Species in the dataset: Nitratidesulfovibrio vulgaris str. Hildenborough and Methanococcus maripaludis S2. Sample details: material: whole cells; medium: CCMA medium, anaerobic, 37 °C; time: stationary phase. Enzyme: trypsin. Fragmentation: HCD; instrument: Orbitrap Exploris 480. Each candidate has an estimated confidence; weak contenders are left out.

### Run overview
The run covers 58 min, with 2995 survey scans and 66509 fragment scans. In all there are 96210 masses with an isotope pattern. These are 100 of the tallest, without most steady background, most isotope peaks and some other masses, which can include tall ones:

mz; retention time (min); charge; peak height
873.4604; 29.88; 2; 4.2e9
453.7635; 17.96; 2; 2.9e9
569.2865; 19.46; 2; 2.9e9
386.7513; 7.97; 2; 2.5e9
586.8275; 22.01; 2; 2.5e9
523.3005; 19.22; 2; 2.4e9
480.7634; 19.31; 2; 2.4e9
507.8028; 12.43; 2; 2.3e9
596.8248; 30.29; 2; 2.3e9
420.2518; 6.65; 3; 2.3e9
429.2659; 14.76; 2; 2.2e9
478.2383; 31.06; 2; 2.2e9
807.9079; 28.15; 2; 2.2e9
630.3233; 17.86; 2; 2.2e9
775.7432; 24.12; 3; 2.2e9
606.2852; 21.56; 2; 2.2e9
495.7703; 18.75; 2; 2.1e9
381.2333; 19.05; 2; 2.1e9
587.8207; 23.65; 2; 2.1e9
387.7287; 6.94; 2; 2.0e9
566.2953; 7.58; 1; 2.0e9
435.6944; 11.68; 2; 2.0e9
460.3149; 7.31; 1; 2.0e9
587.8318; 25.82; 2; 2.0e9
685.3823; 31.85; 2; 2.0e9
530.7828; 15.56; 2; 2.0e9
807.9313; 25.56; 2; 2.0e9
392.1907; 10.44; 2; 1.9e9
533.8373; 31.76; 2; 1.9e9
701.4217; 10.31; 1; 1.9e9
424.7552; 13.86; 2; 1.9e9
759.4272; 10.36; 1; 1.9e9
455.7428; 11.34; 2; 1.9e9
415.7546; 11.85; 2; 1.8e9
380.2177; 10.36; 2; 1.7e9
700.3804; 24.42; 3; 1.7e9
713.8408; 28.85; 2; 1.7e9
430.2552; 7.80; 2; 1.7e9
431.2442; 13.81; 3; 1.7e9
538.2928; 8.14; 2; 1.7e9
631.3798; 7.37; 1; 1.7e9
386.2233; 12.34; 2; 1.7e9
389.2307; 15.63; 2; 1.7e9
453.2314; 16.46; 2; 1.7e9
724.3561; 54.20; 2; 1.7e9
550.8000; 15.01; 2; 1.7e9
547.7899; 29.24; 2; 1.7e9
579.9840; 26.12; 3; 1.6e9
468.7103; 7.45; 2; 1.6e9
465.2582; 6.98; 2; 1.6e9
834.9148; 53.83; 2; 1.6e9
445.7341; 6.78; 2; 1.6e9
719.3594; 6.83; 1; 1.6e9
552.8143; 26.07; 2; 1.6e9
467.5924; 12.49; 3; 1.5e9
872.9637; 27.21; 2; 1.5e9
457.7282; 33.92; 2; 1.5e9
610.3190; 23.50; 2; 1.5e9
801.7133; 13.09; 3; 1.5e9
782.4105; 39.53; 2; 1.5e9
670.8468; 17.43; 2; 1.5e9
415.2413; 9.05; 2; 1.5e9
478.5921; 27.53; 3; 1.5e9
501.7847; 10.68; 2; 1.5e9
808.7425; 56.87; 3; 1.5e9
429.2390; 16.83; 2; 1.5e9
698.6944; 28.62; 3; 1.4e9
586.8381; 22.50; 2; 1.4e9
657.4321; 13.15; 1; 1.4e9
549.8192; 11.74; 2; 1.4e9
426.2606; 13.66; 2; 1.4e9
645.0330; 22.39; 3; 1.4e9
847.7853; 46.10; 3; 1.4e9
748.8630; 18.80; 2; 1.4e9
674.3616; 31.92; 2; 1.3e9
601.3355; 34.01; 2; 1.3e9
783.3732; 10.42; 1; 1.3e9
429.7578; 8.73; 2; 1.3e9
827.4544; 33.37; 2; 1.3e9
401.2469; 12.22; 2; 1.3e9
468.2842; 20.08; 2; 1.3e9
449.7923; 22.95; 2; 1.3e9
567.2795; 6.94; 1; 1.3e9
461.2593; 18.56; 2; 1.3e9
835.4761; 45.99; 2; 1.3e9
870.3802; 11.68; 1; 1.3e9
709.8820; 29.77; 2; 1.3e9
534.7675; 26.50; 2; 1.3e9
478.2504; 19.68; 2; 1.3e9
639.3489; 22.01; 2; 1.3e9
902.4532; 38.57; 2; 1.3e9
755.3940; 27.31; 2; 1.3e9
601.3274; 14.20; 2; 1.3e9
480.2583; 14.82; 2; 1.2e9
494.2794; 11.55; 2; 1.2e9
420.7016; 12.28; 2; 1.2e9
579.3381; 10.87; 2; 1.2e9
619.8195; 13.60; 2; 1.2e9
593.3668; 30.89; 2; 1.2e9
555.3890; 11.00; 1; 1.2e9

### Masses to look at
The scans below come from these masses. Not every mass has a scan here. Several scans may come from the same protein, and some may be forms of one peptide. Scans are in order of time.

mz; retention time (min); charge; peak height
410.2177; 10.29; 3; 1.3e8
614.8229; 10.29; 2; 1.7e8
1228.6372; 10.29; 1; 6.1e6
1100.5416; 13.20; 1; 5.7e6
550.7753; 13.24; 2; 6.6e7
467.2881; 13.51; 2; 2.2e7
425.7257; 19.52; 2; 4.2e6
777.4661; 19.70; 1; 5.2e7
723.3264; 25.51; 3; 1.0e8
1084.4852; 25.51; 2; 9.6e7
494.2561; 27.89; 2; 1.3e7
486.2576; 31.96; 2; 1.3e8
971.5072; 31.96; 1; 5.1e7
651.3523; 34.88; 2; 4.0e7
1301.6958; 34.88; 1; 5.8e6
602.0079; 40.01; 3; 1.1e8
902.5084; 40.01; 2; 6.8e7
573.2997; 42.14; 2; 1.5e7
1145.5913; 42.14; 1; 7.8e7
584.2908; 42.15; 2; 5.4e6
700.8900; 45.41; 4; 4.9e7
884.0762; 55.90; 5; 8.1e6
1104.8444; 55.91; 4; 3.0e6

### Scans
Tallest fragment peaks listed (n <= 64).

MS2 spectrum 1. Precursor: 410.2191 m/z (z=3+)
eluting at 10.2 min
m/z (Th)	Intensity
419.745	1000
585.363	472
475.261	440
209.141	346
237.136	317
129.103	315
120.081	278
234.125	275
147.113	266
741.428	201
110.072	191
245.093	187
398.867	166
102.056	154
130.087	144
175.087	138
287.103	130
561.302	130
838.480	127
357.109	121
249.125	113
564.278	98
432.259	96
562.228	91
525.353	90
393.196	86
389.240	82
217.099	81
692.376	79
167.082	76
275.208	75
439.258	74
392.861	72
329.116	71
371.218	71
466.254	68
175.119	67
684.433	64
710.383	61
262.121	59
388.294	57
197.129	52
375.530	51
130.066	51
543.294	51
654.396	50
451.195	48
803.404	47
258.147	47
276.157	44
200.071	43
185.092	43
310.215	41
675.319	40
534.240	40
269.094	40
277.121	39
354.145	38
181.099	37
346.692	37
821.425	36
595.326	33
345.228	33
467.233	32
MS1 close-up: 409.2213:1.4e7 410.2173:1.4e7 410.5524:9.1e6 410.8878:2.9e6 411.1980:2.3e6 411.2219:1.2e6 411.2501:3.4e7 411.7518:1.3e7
Suggested sequence: NFEPSEHLKK (prob. 99%)
From: Ribosome hibernation promoting factor (yfiA, Q72BK6, Nitratidesulfovibrio vulgaris)
Assignments:
  102.056 imm E
  110.072 imm H
  120.081 imm F
  129.103 y1-H2O+
  130.087 y1-NH3+
  147.113 y1+
  167.082 PS-H2O internal
  185.092 PS internal
  234.125 a2+
  245.093 b2-NH3+
  249.125 FE-CO internal
  262.121 b2+
  275.208 y2+
  277.121 FE internal
  354.145 SEH internal
  371.218 y6++
  388.294 y3+
  419.745 y7++
  451.195 PSEH internal
  475.261 y8-H2O++
  525.353 y4+
  564.278 PSEHL internal
  654.396 y5+
  692.376 PSEHLK internal
  741.428 y6+
  838.480 y7+

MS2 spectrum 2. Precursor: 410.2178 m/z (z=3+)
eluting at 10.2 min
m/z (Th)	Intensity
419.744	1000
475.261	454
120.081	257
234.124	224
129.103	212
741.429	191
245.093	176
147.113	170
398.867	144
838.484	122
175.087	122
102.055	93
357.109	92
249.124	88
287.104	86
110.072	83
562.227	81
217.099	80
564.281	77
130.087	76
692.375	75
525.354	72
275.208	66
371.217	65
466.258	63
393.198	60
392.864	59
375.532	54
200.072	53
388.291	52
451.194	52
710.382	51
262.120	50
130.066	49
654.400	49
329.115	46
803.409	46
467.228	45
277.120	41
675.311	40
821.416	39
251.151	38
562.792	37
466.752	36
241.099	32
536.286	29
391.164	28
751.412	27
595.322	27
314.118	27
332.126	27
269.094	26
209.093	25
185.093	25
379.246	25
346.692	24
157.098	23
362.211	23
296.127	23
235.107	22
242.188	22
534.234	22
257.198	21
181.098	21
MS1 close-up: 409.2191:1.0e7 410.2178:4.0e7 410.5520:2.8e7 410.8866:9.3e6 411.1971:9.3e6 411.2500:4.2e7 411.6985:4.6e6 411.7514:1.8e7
The same precursor as scan 1 and at about the same time. The peaks in common include scan 1's y2+, y3+, y4+, y5+, y6+, y6++, y7+ and y7++.
Suggested sequence: NFEPSEHLKK (prob. 99%)
From: Ribosome hibernation promoting factor (yfiA, Q72BK6, Nitratidesulfovibrio vulgaris)
Assignments:
  102.055 imm E
  110.072 imm H
  120.081 imm F
  129.103 y1-H2O+
  130.087 y1-NH3+
  147.113 y1+
  157.098 PS-CO internal
  185.093 PS internal
  234.124 a2+
  242.188 LK internal
  245.093 b2-NH3+
  249.124 FE-CO internal
  251.151 HL internal
  257.198 y2-H2O+
  262.120 b2+
  275.208 y2+
  277.120 FE internal
  362.211 y6-H2O++
  371.217 y6++
  379.246 HLK internal
  388.291 y3+
  391.164 b3+
  419.744 y7++
  451.194 PSEH internal
  467.228 SEHL internal
  475.261 y8-H2O++
  525.354 y4+
  564.281 PSEHL internal
  654.400 y5+
  692.375 PSEHLK internal
  741.429 y6+
  838.484 y7+

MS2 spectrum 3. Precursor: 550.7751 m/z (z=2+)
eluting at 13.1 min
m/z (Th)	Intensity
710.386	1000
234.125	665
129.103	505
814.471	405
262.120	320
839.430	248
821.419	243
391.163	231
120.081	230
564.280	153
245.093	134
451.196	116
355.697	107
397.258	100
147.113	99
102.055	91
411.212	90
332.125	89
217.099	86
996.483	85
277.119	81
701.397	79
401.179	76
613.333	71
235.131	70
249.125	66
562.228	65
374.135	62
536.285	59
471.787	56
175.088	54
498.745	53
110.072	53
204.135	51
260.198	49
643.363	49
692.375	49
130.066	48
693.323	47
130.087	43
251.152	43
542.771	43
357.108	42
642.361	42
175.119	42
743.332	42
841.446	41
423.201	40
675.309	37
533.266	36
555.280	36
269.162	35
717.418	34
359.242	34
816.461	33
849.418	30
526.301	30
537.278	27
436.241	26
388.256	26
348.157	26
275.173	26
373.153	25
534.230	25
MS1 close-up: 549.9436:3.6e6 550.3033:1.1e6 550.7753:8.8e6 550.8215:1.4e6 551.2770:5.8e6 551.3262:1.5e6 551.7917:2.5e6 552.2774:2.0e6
Relative to scan 2, this peptide measures about 128.10 Da lighter. The peaks in common include scan 2's b2+, b3+ and y1+. Shifted by that mass: that scan's y3+ to 260.198 (y2+ here), y4+ to 397.258 (y3+ here), y5+ to 526.301 (y4+ here), y6+ to 613.333 (y5+ here), y7+ to 710.386 (y6+ here).
Suggested sequence: NFEPSEHLK (prob. 99%)
From: Ribosome hibernation promoting factor (yfiA, Q72BK6, Nitratidesulfovibrio vulgaris)
Assignments:
  102.055 imm E
  110.072 imm H
  120.081 imm F
  129.103 y1-H2O+
  130.087 y1-NH3+
  147.113 y1+
  234.125 a2+
  245.093 b2-NH3+
  249.125 FE-CO internal
  251.152 HL internal
  260.198 y2+
  262.120 b2+
  277.119 FE internal
  355.697 y6++
  373.153 b3-H2O+
  374.135 b3-NH3+
  391.163 b3+
  397.258 y3+
  411.212 y7-H2O++
  451.196 PSEH internal
  526.301 y4+
  564.280 PSEHL internal
  613.333 y5+
  692.375 y6-H2O+
  710.386 y6+
  821.419 y7-H2O+
  839.430 y7+

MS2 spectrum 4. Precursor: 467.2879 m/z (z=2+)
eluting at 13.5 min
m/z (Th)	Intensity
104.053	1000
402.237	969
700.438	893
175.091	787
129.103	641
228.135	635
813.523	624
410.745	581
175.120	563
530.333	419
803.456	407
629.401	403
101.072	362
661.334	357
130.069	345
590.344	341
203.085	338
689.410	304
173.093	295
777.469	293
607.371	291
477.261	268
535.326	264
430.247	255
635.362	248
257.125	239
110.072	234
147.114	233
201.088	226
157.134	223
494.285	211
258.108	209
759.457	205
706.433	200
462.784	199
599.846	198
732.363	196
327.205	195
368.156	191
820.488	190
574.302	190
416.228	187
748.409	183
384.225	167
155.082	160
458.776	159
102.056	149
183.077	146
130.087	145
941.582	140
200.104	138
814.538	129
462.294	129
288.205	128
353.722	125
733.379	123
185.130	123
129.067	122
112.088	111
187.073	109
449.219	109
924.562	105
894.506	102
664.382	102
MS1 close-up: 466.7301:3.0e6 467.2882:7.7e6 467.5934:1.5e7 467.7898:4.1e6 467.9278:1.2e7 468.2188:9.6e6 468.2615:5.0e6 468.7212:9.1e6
Suggested sequence: INVIYRR (prob. 99%)
From: Ribosome hibernation promoting factor (yfiA, Q72BK6, Nitratidesulfovibrio vulgaris)
Assignments:
  112.088 imm R-NH3
  175.120 y1+
  228.135 b2+
  327.205 b3+
  353.722 y5++
  402.237 y6-NH3++
  410.745 y6++
  458.776 precursor-NH3++
  477.261 y3-NH3+
  494.285 y3+
  590.344 y4-NH3+
  607.371 y4+
  689.410 y5-NH3+
  706.433 y5+
  759.457 b6+
  803.456 y6-NH3+
  820.488 y6+
Another precursor seems to contribute: MAEGAQLAVKPSAK (3+), giving y1+ 147.114, b2+ 203.085, y5+ 530.333, y6+ 629.401, y7+ 700.438, y8+ 813.523, y9+ 941.582

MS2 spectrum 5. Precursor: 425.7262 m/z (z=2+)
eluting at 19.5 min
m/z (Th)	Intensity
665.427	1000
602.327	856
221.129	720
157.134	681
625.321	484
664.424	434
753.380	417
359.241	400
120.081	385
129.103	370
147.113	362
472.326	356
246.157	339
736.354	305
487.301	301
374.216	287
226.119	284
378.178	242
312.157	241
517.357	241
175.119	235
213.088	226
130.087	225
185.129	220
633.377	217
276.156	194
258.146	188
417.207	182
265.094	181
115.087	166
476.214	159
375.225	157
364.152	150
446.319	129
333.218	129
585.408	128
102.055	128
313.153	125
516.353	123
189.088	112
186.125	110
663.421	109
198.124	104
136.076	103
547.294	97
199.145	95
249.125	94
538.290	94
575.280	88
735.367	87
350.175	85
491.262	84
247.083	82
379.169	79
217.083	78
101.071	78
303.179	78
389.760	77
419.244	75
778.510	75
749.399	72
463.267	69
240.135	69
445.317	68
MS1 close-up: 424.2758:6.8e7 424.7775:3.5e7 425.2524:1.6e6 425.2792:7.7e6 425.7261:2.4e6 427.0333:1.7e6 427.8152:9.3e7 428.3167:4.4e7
Suggested sequence: TFDIAAGR (prob. 99%)
From: Glycosyl transferase family 2 (Dvul_2122, A0A0H3AA46, Nitratidesulfovibrio vulgaris)
Assignments:
  120.081 imm F
  175.119 y1+
  221.129 a2+
  249.125 b2+
  303.179 y3+
  364.152 b3+
  374.216 y4+
  487.301 y5+
  602.327 y6+
  749.399 y7+

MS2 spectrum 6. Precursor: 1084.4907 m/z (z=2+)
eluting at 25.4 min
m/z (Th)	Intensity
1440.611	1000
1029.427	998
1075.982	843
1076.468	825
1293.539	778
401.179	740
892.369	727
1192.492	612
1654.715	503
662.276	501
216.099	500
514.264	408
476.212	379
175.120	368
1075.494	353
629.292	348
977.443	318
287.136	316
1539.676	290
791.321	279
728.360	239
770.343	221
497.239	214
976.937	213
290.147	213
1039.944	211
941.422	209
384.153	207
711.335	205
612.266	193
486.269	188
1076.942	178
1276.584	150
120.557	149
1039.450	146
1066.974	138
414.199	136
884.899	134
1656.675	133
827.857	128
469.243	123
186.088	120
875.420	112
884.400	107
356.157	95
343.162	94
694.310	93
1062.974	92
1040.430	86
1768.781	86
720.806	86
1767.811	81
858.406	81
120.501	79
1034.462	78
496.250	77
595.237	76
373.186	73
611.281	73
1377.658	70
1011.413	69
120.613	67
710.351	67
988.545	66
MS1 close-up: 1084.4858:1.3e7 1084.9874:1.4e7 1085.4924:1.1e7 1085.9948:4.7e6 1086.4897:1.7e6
Suggested sequence: TNANIDVFTYHTEGEGEDR (prob. 99%)
From: Ribosome hibernation promoting factor (yfiA, Q72BK6, Nitratidesulfovibrio vulgaris)
Assignments:
  175.120 y1+
  186.088 NA internal
  216.099 b2+
  287.136 b3+
  290.147 y2+
  343.162 NID internal
  373.186 a4+
  384.153 b4-NH3+
  401.179 b4+
  414.199 ANID internal
  476.212 y4+
  486.269 a5+
  496.250 b5-H2O+
  497.239 b5-NH3+
  514.264 b5+
  611.281 b6-H2O+
  612.266 b6-NH3+
  629.292 b6+
  662.276 y6+
  710.351 b7-H2O+
  711.335 b7-NH3+
  720.806 y12++
  728.360 b7+
  770.343 y13++
  791.321 y7+
  827.857 y14++
  858.406 b8-NH3+
  884.400 y15++
  884.899 y15++ 13C
  892.369 y8+
  941.422 y16++
  976.937 y17++
  977.443 y17++ 13C
  1011.413 y9-H2O+
  1029.427 y9+
  1192.492 y10+
  1293.539 y11+
  1377.658 b12+
  1440.611 y12+
  1539.676 y13+
  1654.715 y14+

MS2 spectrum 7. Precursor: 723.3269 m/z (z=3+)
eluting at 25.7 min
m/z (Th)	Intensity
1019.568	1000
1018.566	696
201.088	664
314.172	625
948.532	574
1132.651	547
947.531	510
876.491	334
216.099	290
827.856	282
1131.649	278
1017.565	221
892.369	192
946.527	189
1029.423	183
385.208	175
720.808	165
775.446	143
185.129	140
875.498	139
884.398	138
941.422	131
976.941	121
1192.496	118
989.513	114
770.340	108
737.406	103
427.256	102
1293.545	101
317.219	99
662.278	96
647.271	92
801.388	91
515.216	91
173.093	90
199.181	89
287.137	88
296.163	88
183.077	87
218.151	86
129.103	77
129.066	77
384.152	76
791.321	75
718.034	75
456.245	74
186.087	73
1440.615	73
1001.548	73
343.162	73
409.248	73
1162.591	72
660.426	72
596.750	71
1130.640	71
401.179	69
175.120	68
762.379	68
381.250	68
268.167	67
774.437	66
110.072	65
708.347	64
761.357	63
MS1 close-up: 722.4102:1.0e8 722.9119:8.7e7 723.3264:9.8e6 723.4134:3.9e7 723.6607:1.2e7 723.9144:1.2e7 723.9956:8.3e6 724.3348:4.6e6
Same neutral mass as scan 6, at another charge and at about the same time. The peaks in common include that scan's y11+, y12+, y12++, y13++, y14++, y15++, y16++ and y17++.
Suggested sequence: TNANIDVFTYHTEGEGEDR (prob. 99%)
From: Ribosome hibernation promoting factor (yfiA, Q72BK6, Nitratidesulfovibrio vulgaris)
Assignments:
  110.072 imm H
  175.120 y1+
  216.099 b2+
  287.137 b3+
  343.162 NID internal
  384.152 b4-NH3+
  401.179 b4+
  515.216 y9++
  596.750 y10++
  647.271 y11++
  662.278 y6+
  720.808 y12++
  770.340 y13++
  791.321 y7+
  827.856 y14++
  884.398 y15++
  892.369 y8+
  941.422 y16++
  976.941 y17++
  1029.423 y9+
  1192.496 y10+
  1293.545 y11+
  1440.615 y12+
Another precursor seems to contribute: EAIIAATDTAGIVAK (2+), giving b2+ 201.088, y2+ 218.151, b3+ 314.172, y3+ 317.219, b4+ 427.256, y8+ 774.437, y10+ 946.527, y11+ 1017.565, y12+ 1130.640

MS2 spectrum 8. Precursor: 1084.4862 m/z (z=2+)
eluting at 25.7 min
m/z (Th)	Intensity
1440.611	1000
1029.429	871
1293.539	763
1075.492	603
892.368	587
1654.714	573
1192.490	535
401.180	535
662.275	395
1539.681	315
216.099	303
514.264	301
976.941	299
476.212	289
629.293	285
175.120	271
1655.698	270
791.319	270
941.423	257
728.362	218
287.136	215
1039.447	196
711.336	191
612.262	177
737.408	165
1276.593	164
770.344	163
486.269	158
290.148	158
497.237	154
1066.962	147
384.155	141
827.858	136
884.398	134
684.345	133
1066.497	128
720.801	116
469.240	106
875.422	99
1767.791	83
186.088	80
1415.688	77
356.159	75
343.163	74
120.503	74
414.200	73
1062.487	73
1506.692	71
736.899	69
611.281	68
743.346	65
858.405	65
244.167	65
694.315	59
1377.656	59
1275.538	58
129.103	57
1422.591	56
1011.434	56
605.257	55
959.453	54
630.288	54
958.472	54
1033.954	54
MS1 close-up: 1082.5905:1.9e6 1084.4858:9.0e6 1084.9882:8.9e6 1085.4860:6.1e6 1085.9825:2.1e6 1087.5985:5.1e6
Same neutral mass as scan 7, at another charge and at about the same time. Recurring here: scan 7's y11+, y12+, y12++, y13++, y14++, y15++, y16++ and y17++.
Suggested sequence: TNANIDVFTYHTEGEGEDR (prob. 99%)
From: Ribosome hibernation promoting factor (yfiA, Q72BK6, Nitratidesulfovibrio vulgaris)
Assignments:
  175.120 y1+
  186.088 NA internal
  216.099 b2+
  287.136 b3+
  290.148 y2+
  343.163 NID internal
  384.155 b4-NH3+
  401.180 b4+
  414.200 ANID internal
  476.212 y4+
  486.269 a5+
  497.237 b5-NH3+
  514.264 b5+
  605.257 y5+
  611.281 b6-H2O+
  612.262 b6-NH3+
  629.293 b6+
  630.288 b11-NH3++
  662.275 y6+
  711.336 b7-NH3+
  720.801 y12++
  728.362 b7+
  770.344 y13++
  791.319 y7+
  827.858 y14++
  858.405 b8-NH3+
  875.422 b8+
  884.398 y15++
  892.368 y8+
  941.423 y16++
  958.472 b9-H2O+
  959.453 b9-NH3+
  976.941 y17++
  1029.429 y9+
  1033.954 y18++
  1192.490 y10+
  1275.538 y11-H2O+
  1276.593 b11+
  1293.539 y11+
  1377.656 b12+
  1422.591 y12-H2O+
  1440.611 y12+
  1506.692 b13+
  1539.681 y13+
  1654.714 y14+
  1767.791 y15+

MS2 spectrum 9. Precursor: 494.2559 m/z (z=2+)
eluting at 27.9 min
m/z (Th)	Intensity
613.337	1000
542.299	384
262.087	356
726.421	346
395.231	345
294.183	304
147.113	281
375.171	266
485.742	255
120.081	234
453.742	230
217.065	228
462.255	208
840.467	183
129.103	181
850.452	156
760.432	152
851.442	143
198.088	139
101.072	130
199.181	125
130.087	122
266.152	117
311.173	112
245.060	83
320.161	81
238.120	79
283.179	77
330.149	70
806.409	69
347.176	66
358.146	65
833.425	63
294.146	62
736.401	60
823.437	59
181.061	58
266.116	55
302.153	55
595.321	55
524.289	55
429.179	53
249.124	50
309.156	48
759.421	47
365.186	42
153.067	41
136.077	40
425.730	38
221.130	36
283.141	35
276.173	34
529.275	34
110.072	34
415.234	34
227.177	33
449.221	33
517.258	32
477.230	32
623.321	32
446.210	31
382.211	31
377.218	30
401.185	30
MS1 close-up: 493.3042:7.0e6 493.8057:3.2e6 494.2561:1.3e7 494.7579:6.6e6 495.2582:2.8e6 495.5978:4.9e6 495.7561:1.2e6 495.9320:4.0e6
Suggested sequence: M[Oxidation]NIAFTFK (prob. 99%)
From: Ribosome hibernation promoting factor (yfiA, Q72BK6, Nitratidesulfovibrio vulgaris)
Assignments:
  120.081 imm F
  129.103 y1-H2O+
  130.087 y1-NH3+
  147.113 y1+
  198.088 b2-CH4SO+
  221.130 FT-CO internal
  245.060 b2-NH3+
  249.124 FT internal
  262.087 b2+
  276.173 y2-H2O+
  294.183 y2+
  302.153 AFT-H2O internal
  311.173 b3-CH4SO+
  320.161 AFT internal
  347.176 a3+
  358.146 b3-NH3+
  375.171 b3+
  377.218 y3-H2O+
  382.211 b4-CH4SO+
  395.231 y3+
  429.179 b4-NH3+
  446.210 b4+
  462.255 precursor-CH4SO++
  485.742 precursor-NH3++
  524.289 y4-H2O+
  542.299 y4+
  595.321 y5-H2O+
  613.337 y5+
  726.421 y6+
  823.437 y7-NH3+
  840.467 y7+

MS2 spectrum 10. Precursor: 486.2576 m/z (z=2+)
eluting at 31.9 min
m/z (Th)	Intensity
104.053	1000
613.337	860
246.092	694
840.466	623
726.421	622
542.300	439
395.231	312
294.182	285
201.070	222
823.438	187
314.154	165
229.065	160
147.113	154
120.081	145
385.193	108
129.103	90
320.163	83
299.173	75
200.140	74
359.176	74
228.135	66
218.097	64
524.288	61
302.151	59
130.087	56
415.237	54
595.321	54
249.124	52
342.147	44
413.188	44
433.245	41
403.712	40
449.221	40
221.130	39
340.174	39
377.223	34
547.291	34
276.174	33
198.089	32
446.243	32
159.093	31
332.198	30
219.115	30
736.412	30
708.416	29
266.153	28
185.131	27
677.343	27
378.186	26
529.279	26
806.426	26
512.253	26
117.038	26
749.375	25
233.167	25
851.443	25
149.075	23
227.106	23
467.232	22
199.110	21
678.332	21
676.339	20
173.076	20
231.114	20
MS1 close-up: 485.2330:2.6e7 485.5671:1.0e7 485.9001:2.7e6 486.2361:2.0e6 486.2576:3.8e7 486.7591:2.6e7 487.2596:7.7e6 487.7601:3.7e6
Relative to scan 9, the neutral mass is about 16.00 Da lighter. Shared peaks include scan 9's y1+, y2+, y3+, y4+, y5+, y6+ and y7+. Shifted by that mass: scan 9's b2+ to 246.092, b3+ to 359.176.
Suggested sequence: MNIAFTFK (prob. 99%)
From: Ribosome hibernation promoting factor (yfiA, Q72BK6, Nitratidesulfovibrio vulgaris)
Assignments:
  104.053 imm M
  120.081 imm F
  129.103 y1-H2O+
  130.087 y1-NH3+
  147.113 y1+
  185.131 IA internal
  200.140 NI-CO internal
  218.097 a2+
  219.115 AF internal
  221.130 FT-CO internal
  228.135 NI internal
  229.065 b2-NH3+
  231.114 FT-H2O internal
  246.092 b2+
  249.124 FT internal
  276.174 y2-H2O+
  294.182 y2+
  299.173 NIA internal
  302.151 AFT-H2O internal
  320.163 AFT internal
  332.198 IAF internal
  342.147 b3-NH3+
  359.176 b3+
  377.223 y3-H2O+
  395.231 y3+
  413.188 b4-NH3+
  433.245 IAFT internal
  446.243 NIAF internal
  467.232 AFTF internal
  524.288 y4-H2O+
  542.300 y4+
  595.321 y5-H2O+
  613.337 y5+
  678.332 b6+
  708.416 y6-H2O+
  726.421 y6+
  823.438 y7-NH3+
  840.466 y7+

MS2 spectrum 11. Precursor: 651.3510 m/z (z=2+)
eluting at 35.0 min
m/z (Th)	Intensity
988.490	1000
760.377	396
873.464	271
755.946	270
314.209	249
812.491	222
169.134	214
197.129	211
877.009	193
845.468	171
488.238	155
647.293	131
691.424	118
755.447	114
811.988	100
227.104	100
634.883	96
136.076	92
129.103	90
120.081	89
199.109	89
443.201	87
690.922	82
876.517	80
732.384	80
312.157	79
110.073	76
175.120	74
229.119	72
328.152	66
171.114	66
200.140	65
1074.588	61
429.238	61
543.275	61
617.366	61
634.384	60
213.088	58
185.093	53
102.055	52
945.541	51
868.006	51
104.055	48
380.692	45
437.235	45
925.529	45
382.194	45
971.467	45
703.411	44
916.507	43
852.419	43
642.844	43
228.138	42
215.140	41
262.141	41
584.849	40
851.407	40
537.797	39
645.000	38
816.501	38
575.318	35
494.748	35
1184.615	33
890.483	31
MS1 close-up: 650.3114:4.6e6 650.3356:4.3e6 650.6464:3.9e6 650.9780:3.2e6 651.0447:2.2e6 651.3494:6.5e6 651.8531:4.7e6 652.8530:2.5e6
Suggested sequence: RNGDFGLIDPVV (prob. 99%)
From: Ribosome hibernation promoting factor (yfiA, Q72BK6, Nitratidesulfovibrio vulgaris)
Assignments:
  120.081 imm F
  312.157 DPV internal
  314.209 y3+
  380.692 b7++
  429.238 y4+
  437.235 b8++
  443.201 b4+
  494.748 b9++
  543.275 b10++
  647.293 b6+
  732.384 a7+
  760.377 b7+
  845.468 a8+
  873.464 b8+
  971.467 b9-NH3+
  988.490 b9+
  1184.615 b11+

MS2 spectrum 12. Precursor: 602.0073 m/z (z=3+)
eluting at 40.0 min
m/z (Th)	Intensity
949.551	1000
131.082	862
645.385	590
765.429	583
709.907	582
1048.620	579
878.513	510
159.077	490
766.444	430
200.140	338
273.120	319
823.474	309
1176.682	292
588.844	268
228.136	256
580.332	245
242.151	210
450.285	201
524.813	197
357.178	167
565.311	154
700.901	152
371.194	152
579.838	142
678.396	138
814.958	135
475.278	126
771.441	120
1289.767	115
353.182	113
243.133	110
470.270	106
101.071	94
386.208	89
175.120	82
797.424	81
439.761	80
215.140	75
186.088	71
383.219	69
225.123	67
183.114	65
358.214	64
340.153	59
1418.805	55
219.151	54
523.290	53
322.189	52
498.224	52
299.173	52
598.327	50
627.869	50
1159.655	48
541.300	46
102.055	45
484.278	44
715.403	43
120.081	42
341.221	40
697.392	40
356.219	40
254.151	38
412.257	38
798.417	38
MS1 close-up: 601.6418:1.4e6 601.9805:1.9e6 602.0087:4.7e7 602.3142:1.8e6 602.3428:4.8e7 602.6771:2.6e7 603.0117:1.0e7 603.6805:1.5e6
Suggested sequence: SANLELQVALSLDKFR (prob. 99%)
From: Ribosome hibernation promoting factor (yfiA, Q72BK6, Nitratidesulfovibrio vulgaris)
Assignments:
  101.071 imm Q
  102.055 imm E
  120.081 imm F
  131.082 a2+
  159.077 b2+
  175.120 y1+
  186.088 AN internal
  200.140 NL-CO internal
  215.140 LE-CO internal
  225.123 LE-H2O internal
  228.136 NL internal
  242.151 LQ internal
  243.133 LE internal
  273.120 b3+
  299.173 ANL internal
  322.189 y2+
  341.221 LQV internal
  353.182 ELQ-H2O internal
  356.219 LEL internal
  357.178 NLE internal
  371.194 ELQ internal
  383.219 y6++
  386.208 b4+
  412.257 LQVA internal
  439.761 y7++
  450.285 y3+
  475.278 y8++
  484.278 LELQ internal
  498.224 b5-NH3+
  524.813 y9++
  565.311 y4+
  579.838 y10-H2O++
  580.332 y10-NH3++
  588.844 y10++
  645.385 y11++
  678.396 y5+
  700.901 y12-H2O++
  709.907 y12++
  765.429 y6+
  766.444 y13++
  814.958 y14-NH3++
  823.474 y14++
  878.513 y7+
  949.551 y8+
  1048.620 y9+
  1159.655 y10-NH3+
  1176.682 y10+
  1289.767 y11+
  1418.805 y12+

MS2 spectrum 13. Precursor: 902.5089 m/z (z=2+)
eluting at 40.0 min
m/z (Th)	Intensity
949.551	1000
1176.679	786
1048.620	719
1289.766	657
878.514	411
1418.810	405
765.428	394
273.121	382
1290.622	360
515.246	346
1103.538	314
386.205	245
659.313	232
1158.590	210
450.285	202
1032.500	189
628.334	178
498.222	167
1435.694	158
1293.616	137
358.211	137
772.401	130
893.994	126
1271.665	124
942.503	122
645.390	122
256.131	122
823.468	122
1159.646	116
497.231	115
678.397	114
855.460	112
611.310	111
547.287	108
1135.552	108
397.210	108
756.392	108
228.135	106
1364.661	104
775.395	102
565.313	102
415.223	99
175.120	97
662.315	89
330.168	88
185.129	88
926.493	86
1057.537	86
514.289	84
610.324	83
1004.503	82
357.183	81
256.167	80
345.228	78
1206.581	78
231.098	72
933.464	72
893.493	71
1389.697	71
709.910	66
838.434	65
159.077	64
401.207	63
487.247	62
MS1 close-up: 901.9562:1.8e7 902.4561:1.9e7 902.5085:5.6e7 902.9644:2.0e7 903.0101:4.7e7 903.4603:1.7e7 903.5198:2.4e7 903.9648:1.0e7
Same neutral mass as scan 12, at another charge and at about the same time. Recurring here: that scan's y8+, y9+, y10+, y11+, y11++, y12+, y12++ and y14++.
Suggested sequence: SANLELQVALSLDKFR (prob. 99%)
From: Ribosome hibernation promoting factor (yfiA, Q72BK6, Nitratidesulfovibrio vulgaris)
Assignments:
  159.077 b2+
  175.120 y1+
  228.135 NL internal
  273.121 b3+
  358.211 a4+
  386.205 b4+
  450.285 y3+
  498.222 b5-NH3+
  515.246 b5+
  565.313 y4+
  610.324 b6-H2O+
  611.310 b6-NH3+
  628.334 b6+
  645.390 y11++
  678.397 y5+
  709.910 y12++
  756.392 b7+
  765.428 y6+
  823.468 y14++
  838.434 b8-NH3+
  855.460 b8+
  878.514 y7+
  893.493 precursor-H2O++
  893.994 precursor-NH3++
  926.493 b9+
  949.551 y8+
  1048.620 y9+
  1159.646 y10-NH3+
  1176.679 y10+
  1289.766 y11+
  1418.810 y12+
Another precursor seems to contribute: ALTEVWAEQLDSDLGR (2+), giving b2+ 185.129, y3+ 345.228, b4+ 415.223, b5+ 514.289, y5+ 547.287, y6+ 662.315, y7+ 775.395, y9+ 1032.500, y10+ 1103.538

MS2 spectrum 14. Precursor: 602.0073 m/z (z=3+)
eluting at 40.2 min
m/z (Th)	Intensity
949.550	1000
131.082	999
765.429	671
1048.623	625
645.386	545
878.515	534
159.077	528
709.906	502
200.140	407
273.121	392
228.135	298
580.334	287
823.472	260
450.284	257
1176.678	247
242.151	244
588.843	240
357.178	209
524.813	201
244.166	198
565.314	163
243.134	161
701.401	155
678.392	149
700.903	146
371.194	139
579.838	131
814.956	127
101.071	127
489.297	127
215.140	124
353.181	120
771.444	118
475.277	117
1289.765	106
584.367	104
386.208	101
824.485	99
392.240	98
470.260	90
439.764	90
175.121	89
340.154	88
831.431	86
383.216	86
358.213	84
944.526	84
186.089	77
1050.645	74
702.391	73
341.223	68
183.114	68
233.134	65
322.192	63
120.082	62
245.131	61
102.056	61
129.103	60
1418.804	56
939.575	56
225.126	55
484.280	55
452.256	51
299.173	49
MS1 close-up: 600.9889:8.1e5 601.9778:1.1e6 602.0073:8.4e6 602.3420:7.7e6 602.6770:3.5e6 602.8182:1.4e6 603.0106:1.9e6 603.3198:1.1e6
The same precursor as scan 12 and at about the same time. Recurring here: scan 12's y9++, y10+, y10++, y11+, y11++, y12+, y12++ and y14++.
Suggested sequence: SANLELQVALSLDKFR (prob. 99%)
From: Ribosome hibernation promoting factor (yfiA, Q72BK6, Nitratidesulfovibrio vulgaris)
Assignments:
  101.071 imm Q
  102.056 imm E
  120.082 imm F
  131.082 a2+
  159.077 b2+
  175.121 y1+
  186.089 AN internal
  200.140 NL-CO internal
  215.140 LE-CO internal
  225.126 LE-H2O internal
  228.135 NL internal
  242.151 LQ internal
  243.134 LE internal
  273.121 b3+
  299.173 ANL internal
  322.192 y2+
  341.223 LQV internal
  357.178 NLE internal
  358.213 a4+
  371.194 ELQ internal
  383.216 y6++
  386.208 b4+
  439.764 y7++
  450.284 y3+
  470.260 NLEL internal
  475.277 y8++
  484.280 LELQ internal
  524.813 y9++
  565.314 y4+
  579.838 y10-H2O++
  580.334 y10-NH3++
  588.843 y10++
  645.386 y11++
  678.392 y5+
  700.903 y12-H2O++
  701.401 y12-NH3++
  709.906 y12++
  765.429 y6+
  814.956 y14-NH3++
  823.472 y14++
  878.515 y7+
  949.550 y8+
  1048.623 y9+
  1176.678 y10+
  1289.765 y11+
  1418.804 y12+

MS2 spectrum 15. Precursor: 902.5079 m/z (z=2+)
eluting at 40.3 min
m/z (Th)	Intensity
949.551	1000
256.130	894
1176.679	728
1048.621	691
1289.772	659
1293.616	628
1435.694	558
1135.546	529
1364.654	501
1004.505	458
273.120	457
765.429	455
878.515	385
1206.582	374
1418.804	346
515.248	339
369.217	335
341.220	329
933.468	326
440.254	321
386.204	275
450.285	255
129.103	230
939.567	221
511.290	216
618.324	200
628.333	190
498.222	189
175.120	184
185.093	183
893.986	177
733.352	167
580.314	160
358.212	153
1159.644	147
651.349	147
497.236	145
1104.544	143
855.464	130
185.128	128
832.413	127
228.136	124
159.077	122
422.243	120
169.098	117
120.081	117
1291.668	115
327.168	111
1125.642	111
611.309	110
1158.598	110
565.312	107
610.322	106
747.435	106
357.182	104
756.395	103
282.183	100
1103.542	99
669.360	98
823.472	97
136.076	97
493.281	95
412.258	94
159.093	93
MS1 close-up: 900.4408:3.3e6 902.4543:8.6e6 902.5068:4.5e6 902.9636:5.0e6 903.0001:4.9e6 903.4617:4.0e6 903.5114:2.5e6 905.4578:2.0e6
Same neutral mass as scan 12, at another charge and at about the same time. The peaks in common include that scan's y6+, y7+, y8+, y9+, y10+, y11+, y12+ and y14++.
Suggested sequence: SANLELQVALSLDKFR (prob. 99%)
From: Ribosome hibernation promoting factor (yfiA, Q72BK6, Nitratidesulfovibrio vulgaris)
Assignments:
  120.081 imm F
  159.077 b2+
  175.120 y1+
  185.128 AL internal
  228.136 NL internal
  273.120 b3+
  341.220 LQV internal
  358.212 a4+
  386.204 b4+
  412.258 LQVA internal
  450.285 y3+
  497.236 b5-H2O+
  498.222 b5-NH3+
  515.248 b5+
  565.312 y4+
  610.322 b6-H2O+
  611.309 b6-NH3+
  628.333 b6+
  756.395 b7+
  765.429 y6+
  823.472 y14++
  855.464 b8+
  878.515 y7+
  893.986 precursor-NH3++
  949.551 y8+
  1048.621 y9+
  1159.644 y10-NH3+
  1176.679 y10+
  1289.772 y11+
  1418.804 y12+
Another precursor seems to contribute: SPAIAASAMATVDELSGGR (2+), giving b2+ 185.093, b3+ 256.130, b4+ 369.217, b5+ 440.254, b6+ 511.290, y6+ 618.324, b8+ 669.360, y7+ 733.352, y9+ 933.468, y10+ 1004.505, y11+ 1135.546, y12+ 1206.582, y13+ 1293.616, y14+ 1364.654, y15+ 1435.694

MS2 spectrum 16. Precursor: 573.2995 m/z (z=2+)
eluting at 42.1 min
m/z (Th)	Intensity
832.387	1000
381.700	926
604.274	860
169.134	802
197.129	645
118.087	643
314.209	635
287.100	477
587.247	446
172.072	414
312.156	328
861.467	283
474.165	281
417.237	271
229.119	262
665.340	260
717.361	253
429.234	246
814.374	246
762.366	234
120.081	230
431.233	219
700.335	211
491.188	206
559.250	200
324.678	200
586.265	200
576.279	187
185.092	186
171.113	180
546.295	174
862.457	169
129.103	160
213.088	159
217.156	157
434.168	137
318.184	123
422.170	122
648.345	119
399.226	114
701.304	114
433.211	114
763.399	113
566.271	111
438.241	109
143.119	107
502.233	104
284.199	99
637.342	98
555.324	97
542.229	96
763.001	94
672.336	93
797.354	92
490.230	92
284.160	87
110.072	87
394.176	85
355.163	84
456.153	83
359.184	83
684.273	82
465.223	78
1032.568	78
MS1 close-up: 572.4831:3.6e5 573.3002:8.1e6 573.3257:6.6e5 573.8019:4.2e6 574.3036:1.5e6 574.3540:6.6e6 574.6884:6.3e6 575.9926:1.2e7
Compared with scan 11, the neutral mass is about 156.10 Da lighter. Shared peaks include scan 11's y3+ and y4+. Moved by the same mass: scan 11's b4+ to 287.100 (b3+ here), b6+ to 491.188 (b5+ here), b7+ to 604.274 (b6+ here), b8+ to 717.361 (b7+ here), b9+ to 832.387 (b8+ here).
Suggested sequence: NGDFGLIDPVV (prob. 99%)
From: Ribosome hibernation promoting factor (yfiA, Q72BK6, Nitratidesulfovibrio vulgaris)
Assignments:
  118.087 y1+
  120.081 imm F
  143.119 GL-CO internal
  169.134 PV-CO internal
  171.113 GL internal
  172.072 b2+
  185.092 DP-CO internal
  197.129 PV internal
  213.088 DP internal
  217.156 y2+
  229.119 ID internal
  284.199 GLI internal
  287.100 b3+
  312.156 DPV internal
  314.209 y3+
  318.184 FGL internal
  399.226 GLID internal
  429.234 y4+
  433.211 DFGL internal
  434.168 b4+
  474.165 b5-NH3+
  491.188 b5+
  576.279 a6+
  586.265 b6-H2O+
  587.247 b6-NH3+
  604.274 b6+
  700.335 b7-NH3+
  717.361 b7+
  814.374 b8-H2O+
  832.387 b8+

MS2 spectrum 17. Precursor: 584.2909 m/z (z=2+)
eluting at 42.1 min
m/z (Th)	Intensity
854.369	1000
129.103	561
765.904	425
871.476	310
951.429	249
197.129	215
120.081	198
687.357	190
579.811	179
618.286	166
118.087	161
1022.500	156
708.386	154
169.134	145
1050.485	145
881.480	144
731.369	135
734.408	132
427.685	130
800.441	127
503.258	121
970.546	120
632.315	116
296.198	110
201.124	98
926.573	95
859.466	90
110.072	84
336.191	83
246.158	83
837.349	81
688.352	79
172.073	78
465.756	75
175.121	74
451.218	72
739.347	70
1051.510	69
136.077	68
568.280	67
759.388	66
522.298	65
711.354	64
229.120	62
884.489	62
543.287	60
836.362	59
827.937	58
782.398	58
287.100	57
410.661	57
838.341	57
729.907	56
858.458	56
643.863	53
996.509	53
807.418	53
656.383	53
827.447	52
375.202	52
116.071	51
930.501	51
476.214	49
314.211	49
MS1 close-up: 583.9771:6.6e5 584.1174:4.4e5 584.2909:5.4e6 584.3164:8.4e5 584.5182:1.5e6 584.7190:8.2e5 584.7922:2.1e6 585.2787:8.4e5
Against scan 16, this peptide measures about 21.98 Da heavier. Shared peaks include scan 16's b2+, b3+, y1+ and y3+. Shifted by that mass: that scan's b8+ to 854.369, y4+ to 451.218.
Suggested sequence: NGDFGLIDPVV and a sodium ion in place of a proton (+21.982 Da), position not fixed by the fragments (prob. 90%)
From: Ribosome hibernation promoting factor (yfiA, Q72BK6, Nitratidesulfovibrio vulgaris)
Assignments:
  118.087 y1+
  120.081 imm F
  172.073 b2+
  287.100 b3+
  296.198 y3-H2O+
  314.211 y3+
  451.218 y4+
  734.408 y7+
  836.362 b8-H2O+
  837.349 b8-NH3+
  854.369 b8+
  881.480 y8+
  951.429 b9+
  996.509 y9+
  1022.500 a10+
  1050.485 b10+

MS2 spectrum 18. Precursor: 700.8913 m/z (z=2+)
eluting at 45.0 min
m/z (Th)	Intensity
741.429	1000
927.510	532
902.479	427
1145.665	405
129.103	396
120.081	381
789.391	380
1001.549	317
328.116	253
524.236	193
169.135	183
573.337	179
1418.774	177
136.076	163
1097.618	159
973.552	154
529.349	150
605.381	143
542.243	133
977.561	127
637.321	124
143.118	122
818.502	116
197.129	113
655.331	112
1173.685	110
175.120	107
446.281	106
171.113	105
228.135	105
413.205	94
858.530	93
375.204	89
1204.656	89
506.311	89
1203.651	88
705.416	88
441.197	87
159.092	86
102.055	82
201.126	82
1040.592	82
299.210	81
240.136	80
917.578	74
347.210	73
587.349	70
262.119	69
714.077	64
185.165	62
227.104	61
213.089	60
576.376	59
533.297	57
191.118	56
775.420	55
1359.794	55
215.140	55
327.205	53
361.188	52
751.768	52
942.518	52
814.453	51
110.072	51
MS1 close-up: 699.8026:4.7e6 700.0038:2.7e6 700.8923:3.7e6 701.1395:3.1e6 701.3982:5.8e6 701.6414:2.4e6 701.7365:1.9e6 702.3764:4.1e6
Suggested sequence: VGFGLWPDIQLR (prob. 99%)
From: Glycosyl transferase family 2 (Dvul_2122, A0A0H3AA46, Nitratidesulfovibrio vulgaris)
Assignments:
  120.081 imm F
  129.103 a2+
  159.092 imm W
  175.120 y1+
  262.119 GFG internal
  361.188 b4+
  375.204 GFGL internal
  529.349 y4+
  741.429 y6+
  927.510 y7+
  1040.592 y8+
  1097.618 y9+
Another precursor seems to contribute: AFIERGDLVPDDITIPMVLETLKSK (4+), giving y5+ 576.376, y6+ 705.416, b7+ 789.391, y7+ 818.502, b8+ 902.479, y8+ 917.578, b9+ 1001.549, y10+ 1145.665, y12+ 1359.794

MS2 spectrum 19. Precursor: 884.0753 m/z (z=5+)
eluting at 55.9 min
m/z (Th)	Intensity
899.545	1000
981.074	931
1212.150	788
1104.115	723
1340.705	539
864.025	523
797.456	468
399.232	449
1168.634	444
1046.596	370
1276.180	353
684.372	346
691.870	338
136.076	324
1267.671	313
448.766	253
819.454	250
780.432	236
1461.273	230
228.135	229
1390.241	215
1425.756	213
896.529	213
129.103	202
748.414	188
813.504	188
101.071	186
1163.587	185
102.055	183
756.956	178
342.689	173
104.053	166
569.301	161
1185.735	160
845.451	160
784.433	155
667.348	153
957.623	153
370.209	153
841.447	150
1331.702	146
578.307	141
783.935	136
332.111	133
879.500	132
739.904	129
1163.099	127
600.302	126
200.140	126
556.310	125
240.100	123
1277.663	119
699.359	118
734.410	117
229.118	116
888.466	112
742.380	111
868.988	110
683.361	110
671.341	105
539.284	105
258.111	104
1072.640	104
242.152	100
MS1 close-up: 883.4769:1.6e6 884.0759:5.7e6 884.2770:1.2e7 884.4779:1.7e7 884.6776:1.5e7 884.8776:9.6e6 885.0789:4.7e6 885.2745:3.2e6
Suggested sequence: QKAEVQLVGDSINIAAVEQSEDMYATIDLVLDKLEAQLKK (prob. 99%)
From: Ribosome hibernation promoting factor (yfiA, Q72BK6, Nitratidesulfovibrio vulgaris)
Assignments:
  101.071 a1+
  102.055 imm E
  104.053 imm M
  129.103 y1-H2O+
  136.076 imm Y
  200.140 KA internal
  228.135 VQ internal
  229.118 EV internal
  240.100 EQ-H2O internal
  242.152 QL internal
  258.111 EQ internal
  332.111 SED internal
  342.689 b6++
  370.209 NIAA internal
  399.232 b7++
  448.766 b8++
  539.284 b5-NH3+
  556.310 b5+
  569.301 b11-H2O++
  578.307 b11++
  667.348 b6-NH3+
  683.361 b13-NH3++
  684.372 b6+
  691.870 b13++
  739.904 b14-NH3++
  748.414 b14++
  756.956 y13++
  780.432 b7-NH3+
  783.935 b15++
  784.433 b15++ 13C
  797.456 b7+
  813.504 y14++
  819.454 b16++
  864.025 y15++
  868.988 b17++
  879.500 b8-NH3+
  896.529 b8+
  899.545 y16++
  957.623 y8+
  981.074 y17++
  1046.596 y18++
  1072.640 y9+
  1104.115 y19++
  1163.099 b22++
  1168.634 y20++
  1185.735 y10+
  1212.150 y21++
  1267.671 y22-NH3++
  1276.180 y22++
  1331.702 y23-H2O++
  1340.705 y23++
  1390.241 y24++
  1425.756 y25++
  1461.273 y26++

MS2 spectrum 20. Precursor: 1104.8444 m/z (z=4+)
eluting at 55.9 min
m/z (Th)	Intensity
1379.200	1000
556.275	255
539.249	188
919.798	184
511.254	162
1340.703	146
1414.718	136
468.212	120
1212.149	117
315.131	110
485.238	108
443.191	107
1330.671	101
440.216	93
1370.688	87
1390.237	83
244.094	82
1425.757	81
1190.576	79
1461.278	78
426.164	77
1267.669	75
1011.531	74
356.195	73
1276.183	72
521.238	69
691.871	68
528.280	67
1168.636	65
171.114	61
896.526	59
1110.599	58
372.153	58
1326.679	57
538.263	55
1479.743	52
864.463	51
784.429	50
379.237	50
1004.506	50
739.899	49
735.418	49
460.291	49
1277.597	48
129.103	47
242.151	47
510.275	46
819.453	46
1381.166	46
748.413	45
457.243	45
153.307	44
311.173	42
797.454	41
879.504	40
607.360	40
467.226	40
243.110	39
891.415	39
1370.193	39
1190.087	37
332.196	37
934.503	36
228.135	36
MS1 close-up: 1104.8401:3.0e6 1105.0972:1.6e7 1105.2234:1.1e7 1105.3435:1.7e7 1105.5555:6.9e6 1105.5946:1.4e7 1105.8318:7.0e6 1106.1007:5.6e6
The same neutral mass as scan 19, at another charge and at about the same time. The peaks in common include scan 19's b16++, y20++, y21++, y22++, y23++, y24++, y25++ and y26++.
Suggested sequence: QKAEVQLVGDSINIAAVEQSEDMYATIDLVLDKLEAQLKK (prob. 90%)
From: Ribosome hibernation promoting factor (yfiA, Q72BK6, Nitratidesulfovibrio vulgaris)
Assignments:
  129.103 y1-H2O+
  311.173 b3-NH3+
  440.216 b4-NH3+
  457.243 b4+
  691.871 b13++
  739.899 b14-NH3++
  748.413 b14++
  797.454 b7+
  819.453 b16++
  879.504 b8-NH3+
  896.526 b8+
  1168.636 y20++
  1212.149 y21++
  1267.669 y22-NH3++
  1276.183 y22++
  1340.703 y23++
  1390.237 y24++
  1425.757 y25++
  1461.278 y26++
Another precursor seems to contribute: LGANEAPPAIMSMYLGEQLTDVFEQFKQGK (3+), giving b2+ 171.114, b3+ 242.151, y3+ 332.196, b4+ 356.195, y4+ 460.291, b5+ 485.238, b6+ 556.275, y5+ 607.360, y6+ 735.418, y7+ 864.463, b10+ 934.503, y8+ 1011.531, y9+ 1110.599, y11+ 1326.679

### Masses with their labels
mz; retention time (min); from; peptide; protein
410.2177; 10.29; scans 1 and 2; NFEPSEHLKK; yfiA
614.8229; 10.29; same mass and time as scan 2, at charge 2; NFEPSEHLKK; yfiA
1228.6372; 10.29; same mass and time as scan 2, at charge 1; NFEPSEHLKK; yfiA
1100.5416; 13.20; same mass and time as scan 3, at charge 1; NFEPSEHLK; yfiA
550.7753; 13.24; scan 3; NFEPSEHLK; yfiA
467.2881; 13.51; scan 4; INVIYRR; yfiA
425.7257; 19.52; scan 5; TFDIAAGR; Glycosyl transferase family 2 (A0A0H3AA46)
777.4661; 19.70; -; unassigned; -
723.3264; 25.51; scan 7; TNANIDVFTYHTEGEGEDR; yfiA
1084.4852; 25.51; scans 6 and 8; TNANIDVFTYHTEGEGEDR; yfiA
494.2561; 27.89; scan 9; M[Oxidation]NIAFTFK; yfiA
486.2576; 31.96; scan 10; MNIAFTFK; yfiA
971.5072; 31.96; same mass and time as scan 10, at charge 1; MNIAFTFK; yfiA
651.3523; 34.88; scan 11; RNGDFGLIDPVV; yfiA
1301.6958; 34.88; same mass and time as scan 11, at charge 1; RNGDFGLIDPVV; yfiA
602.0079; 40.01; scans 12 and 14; SANLELQVALSLDKFR; yfiA
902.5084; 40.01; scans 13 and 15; SANLELQVALSLDKFR; yfiA
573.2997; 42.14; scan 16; NGDFGLIDPVV; yfiA
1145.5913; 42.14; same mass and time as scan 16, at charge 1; NGDFGLIDPVV; yfiA
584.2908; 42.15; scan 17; NGDFGLIDPVV + a sodium ion in place of a proton (+21.982 Da) (site open); yfiA
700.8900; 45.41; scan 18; VGFGLWPDIQLR; Glycosyl transferase family 2 (A0A0H3AA46)
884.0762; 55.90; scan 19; QKAEVQLVGDSINIAAVEQSEDMYATIDLVLDKLEAQLKK; yfiA
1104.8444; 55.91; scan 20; QKAEVQLVGDSINIAAVEQSEDMYATIDLVLDKLEAQLKK; yfiA

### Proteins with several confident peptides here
- Scans 1, 2, 3, 4, 6, 7, 8, 9, 10, 11, 12, 13, 14, 15, 16, 17, 19 and 20: 9 peptides of Ribosome hibernation promoting factor (yfiA, Q72BK6, Nitratidesulfovibrio vulgaris). These scans cover residues 1-18, 34-89, 103-121 and 161-179 of its 179 residues.
- Scans 5 and 18: 2 peptides of Glycosyl transferase family 2 (Dvul_2122, A0A0H3AA46, Nitratidesulfovibrio vulgaris). These scans cover residues 315-326 and 378-385 of its 419 residues.